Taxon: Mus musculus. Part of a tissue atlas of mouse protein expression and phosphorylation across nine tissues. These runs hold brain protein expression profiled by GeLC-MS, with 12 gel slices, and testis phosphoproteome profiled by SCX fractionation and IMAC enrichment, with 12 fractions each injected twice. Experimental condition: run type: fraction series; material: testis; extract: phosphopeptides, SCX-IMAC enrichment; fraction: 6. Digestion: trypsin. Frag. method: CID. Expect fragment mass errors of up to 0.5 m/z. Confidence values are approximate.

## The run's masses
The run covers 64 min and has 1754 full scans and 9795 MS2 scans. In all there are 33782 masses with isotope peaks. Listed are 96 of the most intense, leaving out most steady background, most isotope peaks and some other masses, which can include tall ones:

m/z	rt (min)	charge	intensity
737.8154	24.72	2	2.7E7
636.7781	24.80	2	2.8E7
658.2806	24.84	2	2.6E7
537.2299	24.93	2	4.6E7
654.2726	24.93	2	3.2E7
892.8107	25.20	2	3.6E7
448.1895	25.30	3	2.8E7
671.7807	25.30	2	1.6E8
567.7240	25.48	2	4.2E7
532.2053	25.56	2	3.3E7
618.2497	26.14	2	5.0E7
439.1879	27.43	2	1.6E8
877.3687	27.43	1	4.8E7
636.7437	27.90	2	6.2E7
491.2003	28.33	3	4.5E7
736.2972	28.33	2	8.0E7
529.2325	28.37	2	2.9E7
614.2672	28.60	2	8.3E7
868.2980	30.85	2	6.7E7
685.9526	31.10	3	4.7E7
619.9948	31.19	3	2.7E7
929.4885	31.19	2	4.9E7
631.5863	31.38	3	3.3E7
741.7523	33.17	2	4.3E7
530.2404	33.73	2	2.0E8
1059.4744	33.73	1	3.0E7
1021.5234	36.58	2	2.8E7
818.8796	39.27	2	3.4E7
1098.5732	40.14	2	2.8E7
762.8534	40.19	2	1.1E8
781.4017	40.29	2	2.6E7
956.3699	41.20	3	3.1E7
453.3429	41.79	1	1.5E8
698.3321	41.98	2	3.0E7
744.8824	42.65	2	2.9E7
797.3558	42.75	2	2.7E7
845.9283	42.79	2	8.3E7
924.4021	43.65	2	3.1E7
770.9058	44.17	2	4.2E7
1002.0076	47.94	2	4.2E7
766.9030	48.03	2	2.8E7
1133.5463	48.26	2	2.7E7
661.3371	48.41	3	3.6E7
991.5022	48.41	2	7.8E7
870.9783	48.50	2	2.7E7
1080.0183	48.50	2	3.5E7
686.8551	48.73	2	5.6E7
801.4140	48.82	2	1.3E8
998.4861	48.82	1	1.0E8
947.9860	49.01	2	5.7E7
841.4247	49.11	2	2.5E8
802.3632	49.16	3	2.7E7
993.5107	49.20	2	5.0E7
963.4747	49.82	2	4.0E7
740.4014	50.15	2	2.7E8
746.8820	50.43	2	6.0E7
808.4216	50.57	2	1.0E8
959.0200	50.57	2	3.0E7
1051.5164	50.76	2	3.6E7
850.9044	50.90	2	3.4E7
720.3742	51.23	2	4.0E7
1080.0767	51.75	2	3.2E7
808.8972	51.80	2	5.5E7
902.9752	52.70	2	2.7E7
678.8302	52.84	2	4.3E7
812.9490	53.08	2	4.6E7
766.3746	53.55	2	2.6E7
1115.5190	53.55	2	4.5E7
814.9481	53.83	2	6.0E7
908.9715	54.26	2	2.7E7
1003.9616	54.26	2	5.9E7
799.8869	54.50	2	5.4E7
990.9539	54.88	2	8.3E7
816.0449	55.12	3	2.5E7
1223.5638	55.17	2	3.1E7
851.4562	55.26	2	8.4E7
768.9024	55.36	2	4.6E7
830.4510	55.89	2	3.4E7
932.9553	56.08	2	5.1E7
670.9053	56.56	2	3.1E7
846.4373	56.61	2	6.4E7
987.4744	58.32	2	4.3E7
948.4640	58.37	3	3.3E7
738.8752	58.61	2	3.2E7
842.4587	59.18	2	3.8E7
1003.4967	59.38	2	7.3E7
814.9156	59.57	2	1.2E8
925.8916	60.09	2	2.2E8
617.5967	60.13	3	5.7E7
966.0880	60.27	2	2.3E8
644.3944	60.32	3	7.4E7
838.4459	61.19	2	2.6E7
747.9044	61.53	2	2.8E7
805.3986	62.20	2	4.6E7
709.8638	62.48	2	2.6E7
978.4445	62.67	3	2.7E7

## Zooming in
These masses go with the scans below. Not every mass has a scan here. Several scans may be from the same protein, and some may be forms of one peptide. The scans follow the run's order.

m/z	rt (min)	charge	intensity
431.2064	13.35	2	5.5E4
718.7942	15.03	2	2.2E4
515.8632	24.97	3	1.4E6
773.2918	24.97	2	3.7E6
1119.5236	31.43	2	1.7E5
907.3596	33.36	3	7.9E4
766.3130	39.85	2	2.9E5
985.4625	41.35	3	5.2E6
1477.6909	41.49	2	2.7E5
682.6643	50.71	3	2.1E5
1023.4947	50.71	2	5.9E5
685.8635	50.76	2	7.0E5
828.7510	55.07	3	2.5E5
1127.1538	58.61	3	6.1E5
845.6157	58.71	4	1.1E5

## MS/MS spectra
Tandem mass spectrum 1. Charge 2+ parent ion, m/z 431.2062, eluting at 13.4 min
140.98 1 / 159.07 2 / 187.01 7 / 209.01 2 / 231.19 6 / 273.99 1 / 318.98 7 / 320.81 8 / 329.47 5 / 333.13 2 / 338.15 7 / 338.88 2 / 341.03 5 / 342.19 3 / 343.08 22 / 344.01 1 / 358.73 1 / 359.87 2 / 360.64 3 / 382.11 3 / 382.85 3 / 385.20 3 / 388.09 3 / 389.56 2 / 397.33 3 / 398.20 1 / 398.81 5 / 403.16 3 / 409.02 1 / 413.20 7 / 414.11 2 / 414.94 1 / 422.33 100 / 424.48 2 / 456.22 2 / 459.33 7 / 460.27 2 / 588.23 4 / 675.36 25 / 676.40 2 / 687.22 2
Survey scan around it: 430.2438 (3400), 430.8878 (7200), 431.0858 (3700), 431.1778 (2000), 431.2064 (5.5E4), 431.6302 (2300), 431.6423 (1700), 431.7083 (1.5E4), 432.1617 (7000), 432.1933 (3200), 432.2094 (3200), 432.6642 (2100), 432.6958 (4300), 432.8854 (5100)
Top candidate: no confident match

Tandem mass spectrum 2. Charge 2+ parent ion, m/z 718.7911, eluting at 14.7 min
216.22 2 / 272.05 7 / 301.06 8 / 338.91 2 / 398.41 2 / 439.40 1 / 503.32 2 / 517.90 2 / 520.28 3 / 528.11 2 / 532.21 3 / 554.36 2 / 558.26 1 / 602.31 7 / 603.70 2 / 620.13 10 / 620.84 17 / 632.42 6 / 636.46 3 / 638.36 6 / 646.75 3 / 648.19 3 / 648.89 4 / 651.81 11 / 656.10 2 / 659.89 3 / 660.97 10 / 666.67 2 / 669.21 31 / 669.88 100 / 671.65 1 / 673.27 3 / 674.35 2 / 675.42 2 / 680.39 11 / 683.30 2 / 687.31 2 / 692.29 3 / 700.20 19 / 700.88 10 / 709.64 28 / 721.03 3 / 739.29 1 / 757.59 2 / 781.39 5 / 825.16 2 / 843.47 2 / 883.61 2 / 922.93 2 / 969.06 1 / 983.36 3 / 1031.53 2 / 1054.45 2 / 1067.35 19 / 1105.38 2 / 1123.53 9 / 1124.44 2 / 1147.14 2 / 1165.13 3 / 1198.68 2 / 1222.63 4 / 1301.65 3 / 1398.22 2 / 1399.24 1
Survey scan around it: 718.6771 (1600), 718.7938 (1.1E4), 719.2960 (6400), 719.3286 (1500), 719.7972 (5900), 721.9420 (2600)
Top candidate: SKS(ph)ATTTPSGS(ph)PR
Conf.: 85%
Also possible: other, 15%
Source protein: AP2-associated protein kinase 1 (Aak1, Q3UHJ0)
Interpreted peaks:
y2 272.05
y6 680.39
y7 781.39
y9 983.36
b2 216.22
y7-H3PO4 683.30
y11-H3PO4 1123.53
b6-H3PO4 558.26
b6-H2O 638.36
b7-H2O 739.29
b9-H3PO4 843.47
b11-H3PO4 1067.35
parent-H3PO4++ 669.88
parent-H2O++ 709.64
y11-H3PO4 iso1 1124.44

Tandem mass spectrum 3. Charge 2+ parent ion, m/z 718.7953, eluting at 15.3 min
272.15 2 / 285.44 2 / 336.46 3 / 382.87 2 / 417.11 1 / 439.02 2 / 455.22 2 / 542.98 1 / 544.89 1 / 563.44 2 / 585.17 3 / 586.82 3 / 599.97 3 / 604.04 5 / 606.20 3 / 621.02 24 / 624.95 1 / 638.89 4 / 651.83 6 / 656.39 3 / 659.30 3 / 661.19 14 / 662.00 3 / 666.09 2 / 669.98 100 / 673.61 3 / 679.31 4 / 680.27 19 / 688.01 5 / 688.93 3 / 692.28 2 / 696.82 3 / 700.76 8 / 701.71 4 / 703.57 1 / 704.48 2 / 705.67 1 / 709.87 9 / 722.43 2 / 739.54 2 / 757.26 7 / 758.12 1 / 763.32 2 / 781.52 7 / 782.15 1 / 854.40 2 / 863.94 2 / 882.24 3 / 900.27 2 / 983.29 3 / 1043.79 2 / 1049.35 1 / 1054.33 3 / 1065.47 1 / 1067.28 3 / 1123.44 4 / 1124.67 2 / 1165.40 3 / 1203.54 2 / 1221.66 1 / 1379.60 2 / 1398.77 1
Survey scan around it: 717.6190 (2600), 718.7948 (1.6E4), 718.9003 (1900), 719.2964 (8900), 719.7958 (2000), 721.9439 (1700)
Same precursor as scan 2. Shared peaks include scan 2's y2, y6 and y9.
Top candidate: SKS(ph)ATTTPSGS(ph)PR
Conf.: 75%
Also possible: S(ph)KSATTTPSGS(ph)PR, 15%
Same sequence; the site is what is uncertain.
Source protein: AP2-associated protein kinase 1 (Aak1, Q3UHJ0)
Interpreted peaks for the leading candidate:
y2 272.15
y3 439.02
y6 680.27
y8 882.24
y9 983.29
y10 1054.33
b6 656.39
b7 757.26
b11 1165.40
y11-H3PO4 1123.44
b7-H3PO4 659.30
b10-H3PO4 900.27
b11-H3PO4 1067.28
parent-H3PO4++ 669.98
parent-H2O++ 709.87
b7 iso1 758.12

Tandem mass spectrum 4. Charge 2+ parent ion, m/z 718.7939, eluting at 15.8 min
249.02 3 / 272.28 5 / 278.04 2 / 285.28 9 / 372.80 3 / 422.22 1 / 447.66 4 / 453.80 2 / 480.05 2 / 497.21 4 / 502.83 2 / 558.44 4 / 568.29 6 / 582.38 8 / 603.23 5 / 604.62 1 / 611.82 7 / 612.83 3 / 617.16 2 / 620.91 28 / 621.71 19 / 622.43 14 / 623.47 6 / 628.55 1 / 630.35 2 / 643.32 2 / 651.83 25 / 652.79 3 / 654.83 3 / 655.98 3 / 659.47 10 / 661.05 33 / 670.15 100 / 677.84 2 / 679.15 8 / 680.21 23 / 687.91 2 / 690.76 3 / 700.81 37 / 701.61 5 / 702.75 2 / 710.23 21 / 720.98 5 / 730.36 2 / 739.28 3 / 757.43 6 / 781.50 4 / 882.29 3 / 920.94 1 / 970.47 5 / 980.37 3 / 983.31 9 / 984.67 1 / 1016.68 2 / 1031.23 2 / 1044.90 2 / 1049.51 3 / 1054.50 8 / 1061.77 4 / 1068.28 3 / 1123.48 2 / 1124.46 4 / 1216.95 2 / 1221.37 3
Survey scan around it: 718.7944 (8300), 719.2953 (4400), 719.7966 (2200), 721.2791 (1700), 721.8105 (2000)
Top candidate: SKS(ph)ATTTPSGS(ph)PR
Conf.: 50%
Also possible: S(ph)KSATTTPSGS(ph)PR, 25%; SKS(ph)ATTTPS(ph)GSPR, 15%; S(ph)KSATTTPS(ph)GSPR, 5%
Same sequence; the site is what is uncertain.
Source protein: AP2-associated protein kinase 1 (Aak1, Q3UHJ0)
Interpreted peaks for the leading candidate:
y2 272.28
y6 680.21
y7 781.50
y8 882.29
y9 983.31
y10 1054.50
y11 1221.37
b7 757.43
y6-H3PO4 582.38
y11-H3PO4 1123.48
b3-H3PO4 285.28
b6-H3PO4 558.44
b7-H3PO4 659.47
b7-H2O 739.28
b10-H2O 980.37
a10 970.47
parent-H3PO4++ 670.15

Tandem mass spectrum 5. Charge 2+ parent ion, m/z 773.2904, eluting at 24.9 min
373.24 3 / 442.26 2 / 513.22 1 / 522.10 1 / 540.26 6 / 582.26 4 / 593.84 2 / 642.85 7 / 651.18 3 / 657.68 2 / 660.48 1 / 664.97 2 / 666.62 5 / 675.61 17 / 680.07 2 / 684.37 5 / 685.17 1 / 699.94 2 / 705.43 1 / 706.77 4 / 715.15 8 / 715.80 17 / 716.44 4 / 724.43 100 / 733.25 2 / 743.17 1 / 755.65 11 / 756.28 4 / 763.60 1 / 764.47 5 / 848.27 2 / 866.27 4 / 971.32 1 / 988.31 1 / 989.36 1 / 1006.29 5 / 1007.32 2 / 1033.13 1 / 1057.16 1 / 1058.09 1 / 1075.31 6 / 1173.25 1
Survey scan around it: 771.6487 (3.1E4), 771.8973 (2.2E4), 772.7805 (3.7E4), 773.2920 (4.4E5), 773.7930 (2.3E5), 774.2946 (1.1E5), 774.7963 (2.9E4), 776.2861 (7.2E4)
Top candidate: FNGGHS(ph)PTQS(ph)PEK
Conf.: 98%
Source protein: CD2-associated protein (Cd2ap, Q9JLQ0)
Interpreted peaks:
y3 373.24
y4 540.26
y7 866.27
y11++ 642.85
b9 1006.29
y11-H3PO4++ 593.84
b6-H3PO4 582.26
b10-H3PO4 1075.31
parent-H3PO4++ 724.43
b9 iso1 1007.32

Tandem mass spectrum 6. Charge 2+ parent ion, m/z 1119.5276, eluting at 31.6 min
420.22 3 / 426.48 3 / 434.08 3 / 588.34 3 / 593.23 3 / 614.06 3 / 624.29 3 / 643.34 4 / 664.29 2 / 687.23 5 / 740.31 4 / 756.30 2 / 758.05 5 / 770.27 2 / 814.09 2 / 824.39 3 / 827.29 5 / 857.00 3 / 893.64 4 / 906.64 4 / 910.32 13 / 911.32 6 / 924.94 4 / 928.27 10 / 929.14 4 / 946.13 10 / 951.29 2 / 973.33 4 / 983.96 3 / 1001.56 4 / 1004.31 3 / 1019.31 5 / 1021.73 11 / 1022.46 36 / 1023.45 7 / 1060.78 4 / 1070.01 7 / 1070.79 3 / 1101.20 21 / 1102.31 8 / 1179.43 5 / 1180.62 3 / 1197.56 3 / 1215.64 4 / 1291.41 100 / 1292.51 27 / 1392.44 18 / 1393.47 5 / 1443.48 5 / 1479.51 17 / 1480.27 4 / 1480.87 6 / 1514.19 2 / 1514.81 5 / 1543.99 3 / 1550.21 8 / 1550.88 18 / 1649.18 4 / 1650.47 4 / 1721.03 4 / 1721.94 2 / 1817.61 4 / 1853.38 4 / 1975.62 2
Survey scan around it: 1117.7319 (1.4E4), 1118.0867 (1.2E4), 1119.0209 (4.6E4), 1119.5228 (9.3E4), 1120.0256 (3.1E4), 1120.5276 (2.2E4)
Top candidate: VTTTNAVASTPATPTC(cam)EDASSR isolated at M+1
Conf.: 99%
Source protein: DDB1- and CUL4-associated factor 5 (Dcaf5, Q80T85)
Interpreted peaks:
y4 420.22
y6 664.29
y9 1022.46
y12 1291.41
y13 1392.44
y14 1479.51
y15 1550.88
b6 588.34
b7 687.23
b10 946.13
b13 1215.64
b20 1975.62
y9-H2O 1004.31
b9-H2O 827.29
b10-H2O 928.27
b13-H2O 1197.56
b10-H2O iso1 929.14
y9 iso1 1023.45
y12 iso1 1292.51
y13 iso1 1393.47

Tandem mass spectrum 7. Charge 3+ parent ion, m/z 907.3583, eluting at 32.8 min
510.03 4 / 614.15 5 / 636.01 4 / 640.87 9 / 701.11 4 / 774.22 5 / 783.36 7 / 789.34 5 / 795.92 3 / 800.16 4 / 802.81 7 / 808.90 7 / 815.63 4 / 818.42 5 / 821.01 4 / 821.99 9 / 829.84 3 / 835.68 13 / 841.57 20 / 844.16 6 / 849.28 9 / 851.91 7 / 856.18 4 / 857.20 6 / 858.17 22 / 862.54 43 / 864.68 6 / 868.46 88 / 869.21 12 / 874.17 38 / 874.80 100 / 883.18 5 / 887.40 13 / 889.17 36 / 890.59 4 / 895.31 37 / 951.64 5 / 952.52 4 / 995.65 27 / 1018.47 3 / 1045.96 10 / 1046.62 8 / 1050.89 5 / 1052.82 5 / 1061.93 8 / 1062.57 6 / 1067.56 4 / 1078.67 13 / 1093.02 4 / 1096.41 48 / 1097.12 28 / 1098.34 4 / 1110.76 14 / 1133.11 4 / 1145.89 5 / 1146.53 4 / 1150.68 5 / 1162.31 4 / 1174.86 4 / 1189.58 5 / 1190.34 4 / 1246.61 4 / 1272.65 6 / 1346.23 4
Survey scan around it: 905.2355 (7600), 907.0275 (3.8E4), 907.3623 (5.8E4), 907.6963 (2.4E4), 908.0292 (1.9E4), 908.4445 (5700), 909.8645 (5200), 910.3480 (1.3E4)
Top candidate: S(ph)SSSVTTSEAHPSTPC(cam)SSDDSDLER isolated at M+1
Conf.: 40%
Also possible: SS(ph)SSVTTSEAHPSTPC(cam)SSDDSDLER isolated at M+1, 30%; SSS(ph)SVTTSEAHPSTPC(cam)SSDDSDLER isolated at M+1, 25%
Same sequence; the site is what is uncertain.
Source protein: Vasodilator-stimulated phosphoprotein (Vasp, P70460)
Interpreted peaks for the leading candidate:
y7 849.28
y11++ 640.87
y14++ 783.36
y15++ 851.91
y16++ 887.40
y18++ 995.65
y19++ 1045.96
y20++ 1096.41
y22++ 1189.58
b20++ 1050.89
parent-H3PO4+++ 874.80

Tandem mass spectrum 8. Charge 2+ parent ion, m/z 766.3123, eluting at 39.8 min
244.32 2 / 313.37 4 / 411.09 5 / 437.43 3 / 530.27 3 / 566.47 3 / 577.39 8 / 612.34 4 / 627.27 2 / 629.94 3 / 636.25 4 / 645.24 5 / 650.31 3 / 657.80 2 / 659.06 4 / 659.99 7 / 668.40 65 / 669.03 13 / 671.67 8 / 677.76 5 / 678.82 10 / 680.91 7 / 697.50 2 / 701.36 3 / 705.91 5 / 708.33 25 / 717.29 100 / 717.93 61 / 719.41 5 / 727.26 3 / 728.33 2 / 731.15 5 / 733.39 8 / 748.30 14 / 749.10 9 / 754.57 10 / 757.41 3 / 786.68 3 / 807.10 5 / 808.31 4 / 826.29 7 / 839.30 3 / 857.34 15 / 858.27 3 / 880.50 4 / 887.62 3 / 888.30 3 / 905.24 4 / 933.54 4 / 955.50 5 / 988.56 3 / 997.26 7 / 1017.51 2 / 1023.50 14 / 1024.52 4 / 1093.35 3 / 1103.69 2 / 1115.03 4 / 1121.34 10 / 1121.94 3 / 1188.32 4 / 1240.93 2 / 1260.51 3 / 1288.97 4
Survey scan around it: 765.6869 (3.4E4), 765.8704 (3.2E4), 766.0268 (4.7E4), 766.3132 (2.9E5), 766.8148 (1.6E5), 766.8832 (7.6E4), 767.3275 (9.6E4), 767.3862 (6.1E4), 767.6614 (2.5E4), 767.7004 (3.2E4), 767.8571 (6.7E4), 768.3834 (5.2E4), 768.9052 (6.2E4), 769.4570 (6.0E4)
Top candidate: SRS(ph)PS(ph)PDDILER
Conf.: 90%
Also possible: S(ph)RSPS(ph)PDDILER, 5%
Same sequence; the site is what is uncertain.
Source protein: Serine/threonine-protein kinase PRP4 homolog (Prp4k, Q61136)
Interpreted peaks for the leading candidate:
y4 530.27
y5 645.24
y7 857.34
y9 1121.34
b3 411.09
y5-H2O 627.27
y7-H2O 839.30
y9-H3PO4 1023.50
b5-H3PO4 577.39
b9-H3PO4 1017.51
parent-H3PO4++ 717.29
y7 iso1 858.27

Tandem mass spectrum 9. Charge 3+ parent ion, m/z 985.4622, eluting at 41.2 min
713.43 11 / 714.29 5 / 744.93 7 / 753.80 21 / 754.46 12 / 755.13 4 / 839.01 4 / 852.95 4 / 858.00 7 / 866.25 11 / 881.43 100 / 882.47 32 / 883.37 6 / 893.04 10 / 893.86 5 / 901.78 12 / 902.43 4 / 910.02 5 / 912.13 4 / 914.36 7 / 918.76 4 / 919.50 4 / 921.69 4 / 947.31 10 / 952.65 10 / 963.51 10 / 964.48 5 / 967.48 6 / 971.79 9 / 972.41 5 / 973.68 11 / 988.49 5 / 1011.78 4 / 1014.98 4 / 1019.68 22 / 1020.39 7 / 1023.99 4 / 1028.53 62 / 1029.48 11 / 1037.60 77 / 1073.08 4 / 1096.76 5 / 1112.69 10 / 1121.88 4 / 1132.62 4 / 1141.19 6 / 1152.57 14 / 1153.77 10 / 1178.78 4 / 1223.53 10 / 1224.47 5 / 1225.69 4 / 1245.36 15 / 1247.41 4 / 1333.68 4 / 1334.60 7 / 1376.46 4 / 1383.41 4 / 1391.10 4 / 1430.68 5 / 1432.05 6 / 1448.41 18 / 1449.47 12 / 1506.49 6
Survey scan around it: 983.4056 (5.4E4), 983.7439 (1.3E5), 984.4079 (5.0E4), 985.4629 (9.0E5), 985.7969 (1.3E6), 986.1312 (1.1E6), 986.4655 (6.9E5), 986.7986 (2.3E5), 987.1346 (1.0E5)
Top candidate: NS(ph)PSPKPMGTAQGDPGEAGTLPAPEAAGIR
Conf.: 55%
Also possible: NSPS(ph)PKPMGTAQGDPGEAGTLPAPEAAGIR, 35%
Same sequence; the site is what is uncertain.
Source protein: Actin-like protein 7B (Actl7b, Q9QY83)
Interpreted peaks for the leading candidate:
y7 713.43
y9 881.43
y12 1152.57
y13 1223.53
y16++ 753.80
y24++ 1132.62
y26++ 1245.36
b8 919.50
b14 1448.41
b17++ 866.25
b18++ 901.78
b21++ 1037.60
b18-H3PO4++ 852.95
b18-H2O++ 893.04
b20-H2O++ 971.79
b21-H3PO4++ 988.49
b21-H2O++ 1028.53
b23-H2O++ 1112.69
y7 iso1 714.29
y9 iso1 882.47
y12 iso1 1153.77
y13 iso1 1224.47
b14 iso1 1449.47

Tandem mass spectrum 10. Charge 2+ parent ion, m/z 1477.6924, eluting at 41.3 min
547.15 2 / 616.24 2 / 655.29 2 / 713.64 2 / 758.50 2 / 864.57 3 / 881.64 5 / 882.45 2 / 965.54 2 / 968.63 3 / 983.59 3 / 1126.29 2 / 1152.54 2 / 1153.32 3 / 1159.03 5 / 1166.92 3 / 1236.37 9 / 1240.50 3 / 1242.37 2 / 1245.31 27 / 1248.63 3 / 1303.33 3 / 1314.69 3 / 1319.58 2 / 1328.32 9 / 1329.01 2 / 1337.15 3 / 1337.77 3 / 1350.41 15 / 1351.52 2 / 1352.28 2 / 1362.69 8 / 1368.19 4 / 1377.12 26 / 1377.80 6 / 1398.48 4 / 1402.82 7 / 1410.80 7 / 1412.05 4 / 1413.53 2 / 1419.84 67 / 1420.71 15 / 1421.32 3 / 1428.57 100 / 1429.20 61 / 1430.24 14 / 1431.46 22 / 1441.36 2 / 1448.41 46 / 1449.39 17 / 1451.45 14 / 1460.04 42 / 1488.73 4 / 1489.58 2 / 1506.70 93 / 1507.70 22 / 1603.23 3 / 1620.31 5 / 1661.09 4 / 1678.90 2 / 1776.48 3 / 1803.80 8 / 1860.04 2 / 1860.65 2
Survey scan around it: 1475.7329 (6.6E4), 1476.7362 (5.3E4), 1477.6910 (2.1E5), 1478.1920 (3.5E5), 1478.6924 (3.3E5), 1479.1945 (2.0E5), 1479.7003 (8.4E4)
Top candidate: NSPS(ph)PKPMGTAQGDPGEAGTLPAPEAAGIR
Conf.: 60%
Also possible: NS(ph)PSPKPMGTAQGDPGEAGTLPAPEAAGIR, 20%; NSPSPKPMGT(ph)AQGDPGEAGTLPAPEAAGIR, 10%
Same sequence; the site is what is uncertain.
Source protein: Actin-like protein 7B (Actl7b, Q9QY83)
Interpreted peaks for the leading candidate:
y6 616.24
y12 1152.54
y16 1506.70
y26++ 1245.31
y28++ 1377.12
b14 1448.41
y16-H2O 1488.73
y26-H2O++ 1236.37
b14-H3PO4 1350.41
b14-NH3 1431.46
a12 1248.63
y28-H3PO4++ or y27++ 1328.32
parent-H3PO4++ 1428.57
b14-H3PO4 iso1 1351.52
b14 iso1 1449.39
y16-H2O iso1 1489.58
y16 iso1 1507.70

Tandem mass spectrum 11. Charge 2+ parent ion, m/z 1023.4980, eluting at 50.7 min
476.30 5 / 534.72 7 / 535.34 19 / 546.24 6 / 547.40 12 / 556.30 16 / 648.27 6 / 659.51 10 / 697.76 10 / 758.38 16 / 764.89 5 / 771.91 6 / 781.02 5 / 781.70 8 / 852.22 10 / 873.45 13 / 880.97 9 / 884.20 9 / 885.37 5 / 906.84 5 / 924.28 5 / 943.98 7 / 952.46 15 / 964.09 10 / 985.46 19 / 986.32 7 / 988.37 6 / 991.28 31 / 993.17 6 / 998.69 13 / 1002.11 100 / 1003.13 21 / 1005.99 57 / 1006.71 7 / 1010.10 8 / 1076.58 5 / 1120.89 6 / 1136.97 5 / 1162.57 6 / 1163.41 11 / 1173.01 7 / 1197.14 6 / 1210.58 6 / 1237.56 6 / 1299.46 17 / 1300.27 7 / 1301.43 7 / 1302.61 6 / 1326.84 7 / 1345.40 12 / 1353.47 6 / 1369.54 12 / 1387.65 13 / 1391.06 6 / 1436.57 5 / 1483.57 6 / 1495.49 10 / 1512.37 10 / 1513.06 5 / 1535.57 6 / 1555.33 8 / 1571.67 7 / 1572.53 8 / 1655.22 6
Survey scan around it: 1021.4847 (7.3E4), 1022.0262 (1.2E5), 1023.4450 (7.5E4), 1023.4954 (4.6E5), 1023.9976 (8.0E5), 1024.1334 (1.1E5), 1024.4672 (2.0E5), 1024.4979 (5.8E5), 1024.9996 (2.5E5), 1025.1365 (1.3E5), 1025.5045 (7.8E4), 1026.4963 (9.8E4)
Top candidate: (carb)-VC(cam)IDSEHSSDTLLATLNK
Conf.: 85%
Also possible: other, 15%
Source protein: Copper transport protein ATOX1 (Atox1, O08997)
Interpreted peaks:
y5 546.24
y6 659.51
y8 873.45
y9 988.37
y11 1162.57
y12 1299.46
y14++ 758.38
y17++ 952.46
b7 884.20
b12 1387.65
b14 1571.67
b12-H2O 1369.54
b7 iso1 885.37
y12 iso1 1300.27

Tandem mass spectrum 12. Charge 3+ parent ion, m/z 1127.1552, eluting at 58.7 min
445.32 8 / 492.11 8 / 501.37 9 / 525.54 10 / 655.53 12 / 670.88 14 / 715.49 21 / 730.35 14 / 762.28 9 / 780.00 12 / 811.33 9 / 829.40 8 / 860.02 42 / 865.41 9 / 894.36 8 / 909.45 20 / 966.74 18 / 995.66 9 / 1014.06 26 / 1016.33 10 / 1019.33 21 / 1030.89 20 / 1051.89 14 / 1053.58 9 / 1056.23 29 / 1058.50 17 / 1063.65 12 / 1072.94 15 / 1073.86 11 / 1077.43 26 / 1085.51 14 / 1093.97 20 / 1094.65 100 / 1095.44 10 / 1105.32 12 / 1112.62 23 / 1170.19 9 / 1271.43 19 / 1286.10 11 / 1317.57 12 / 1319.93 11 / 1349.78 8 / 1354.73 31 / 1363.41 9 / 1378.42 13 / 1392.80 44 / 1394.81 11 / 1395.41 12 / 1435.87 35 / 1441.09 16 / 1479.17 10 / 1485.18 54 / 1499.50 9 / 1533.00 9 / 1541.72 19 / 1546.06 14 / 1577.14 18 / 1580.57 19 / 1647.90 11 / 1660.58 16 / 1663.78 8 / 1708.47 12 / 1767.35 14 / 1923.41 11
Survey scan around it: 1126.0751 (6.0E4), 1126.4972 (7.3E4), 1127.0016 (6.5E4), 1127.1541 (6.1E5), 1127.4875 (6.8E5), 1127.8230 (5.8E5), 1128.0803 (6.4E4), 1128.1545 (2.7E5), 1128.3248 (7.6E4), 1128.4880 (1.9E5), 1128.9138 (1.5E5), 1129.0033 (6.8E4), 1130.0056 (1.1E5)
Top candidate: LLALSNES(ph)DS(ph)EENVC(cam)EAELDTDLFPRPR
Conf.: 90%
Also possible: LLALS(ph)NES(ph)DSEENVC(cam)EAELDTDLFPRPR, 5%
Same sequence; the site is what is uncertain.
Source protein: DDB1- and CUL4-associated factor 5 (Dcaf5, Q80T85)
Interpreted peaks for the leading candidate:
y4 525.54
y8++ 501.37
y12++ 715.49
y13++ 780.00
y14++ 860.02
y15++ 909.45
y16++ 966.74
y17++ 1030.89
y21++ 1319.93
y24++ 1485.18
y26++ 1577.14
y26+++ 1051.89
b23++ 1354.73
y8-H2O++ 492.11
y19-H2O++ 1170.19
y23-H3PO4++ 1392.80
y24-H3PO4++ 1435.87
y25++ or y13-NH3 1541.72
parent-H3PO4+++ 1094.65

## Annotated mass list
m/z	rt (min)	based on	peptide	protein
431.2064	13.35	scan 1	no label	-
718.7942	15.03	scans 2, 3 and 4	SKS(ph)ATTTPSGS(ph)PR	Aak1
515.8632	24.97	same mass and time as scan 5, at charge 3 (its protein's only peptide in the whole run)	FNGGHS(ph)PTQS(ph)PEK	Cd2ap (rests on one peptide)
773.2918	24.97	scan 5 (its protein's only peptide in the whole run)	FNGGHS(ph)PTQS(ph)PEK	Cd2ap (rests on one peptide)
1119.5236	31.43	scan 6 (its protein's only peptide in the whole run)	VTTTNAVASTPATPTC(cam)EDASSR isolated at M+1	Dcaf5 (rests on one peptide)
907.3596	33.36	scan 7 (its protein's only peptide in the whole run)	S(ph)SSSVTTSEAHPSTPC(cam)SSDDSDLER isolated at M+1 (site uncertain)	Vasp (rests on one peptide)
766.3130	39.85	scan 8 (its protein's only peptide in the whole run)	SRS(ph)PS(ph)PDDILER (site uncertain)	Prp4k (rests on one peptide)
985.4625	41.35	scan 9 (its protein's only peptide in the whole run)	NS(ph)PSPKPMGTAQGDPGEAGTLPAPEAAGIR (site uncertain)	Actl7b (rests on one peptide)
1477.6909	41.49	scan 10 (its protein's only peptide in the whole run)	NSPS(ph)PKPMGTAQGDPGEAGTLPAPEAAGIR (site uncertain)	Actl7b (rests on one peptide)
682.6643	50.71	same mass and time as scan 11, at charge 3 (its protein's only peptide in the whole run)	(carb)-VC(cam)IDSEHSSDTLLATLNK	Atox1 (rests on one peptide)
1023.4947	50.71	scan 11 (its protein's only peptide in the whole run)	(carb)-VC(cam)IDSEHSSDTLLATLNK	Atox1 (rests on one peptide)
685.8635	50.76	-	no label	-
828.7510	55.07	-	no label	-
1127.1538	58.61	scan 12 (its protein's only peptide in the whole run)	LLALSNES(ph)DS(ph)EENVC(cam)EAELDTDLFPRPR (site uncertain)	Dcaf5 (rests on one peptide)
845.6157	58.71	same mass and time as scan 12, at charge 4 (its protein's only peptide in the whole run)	LLALSNES(ph)DS(ph)EENVC(cam)EAELDTDLFPRPR (site uncertain)	Dcaf5 (rests on one peptide)

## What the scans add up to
- Scans 6 and 12: 2 peptides of DDB1- and CUL4-associated factor 5 (Dcaf5, Q80T85). These scans cover residues 488-509 and 524-551 of its 946 residues.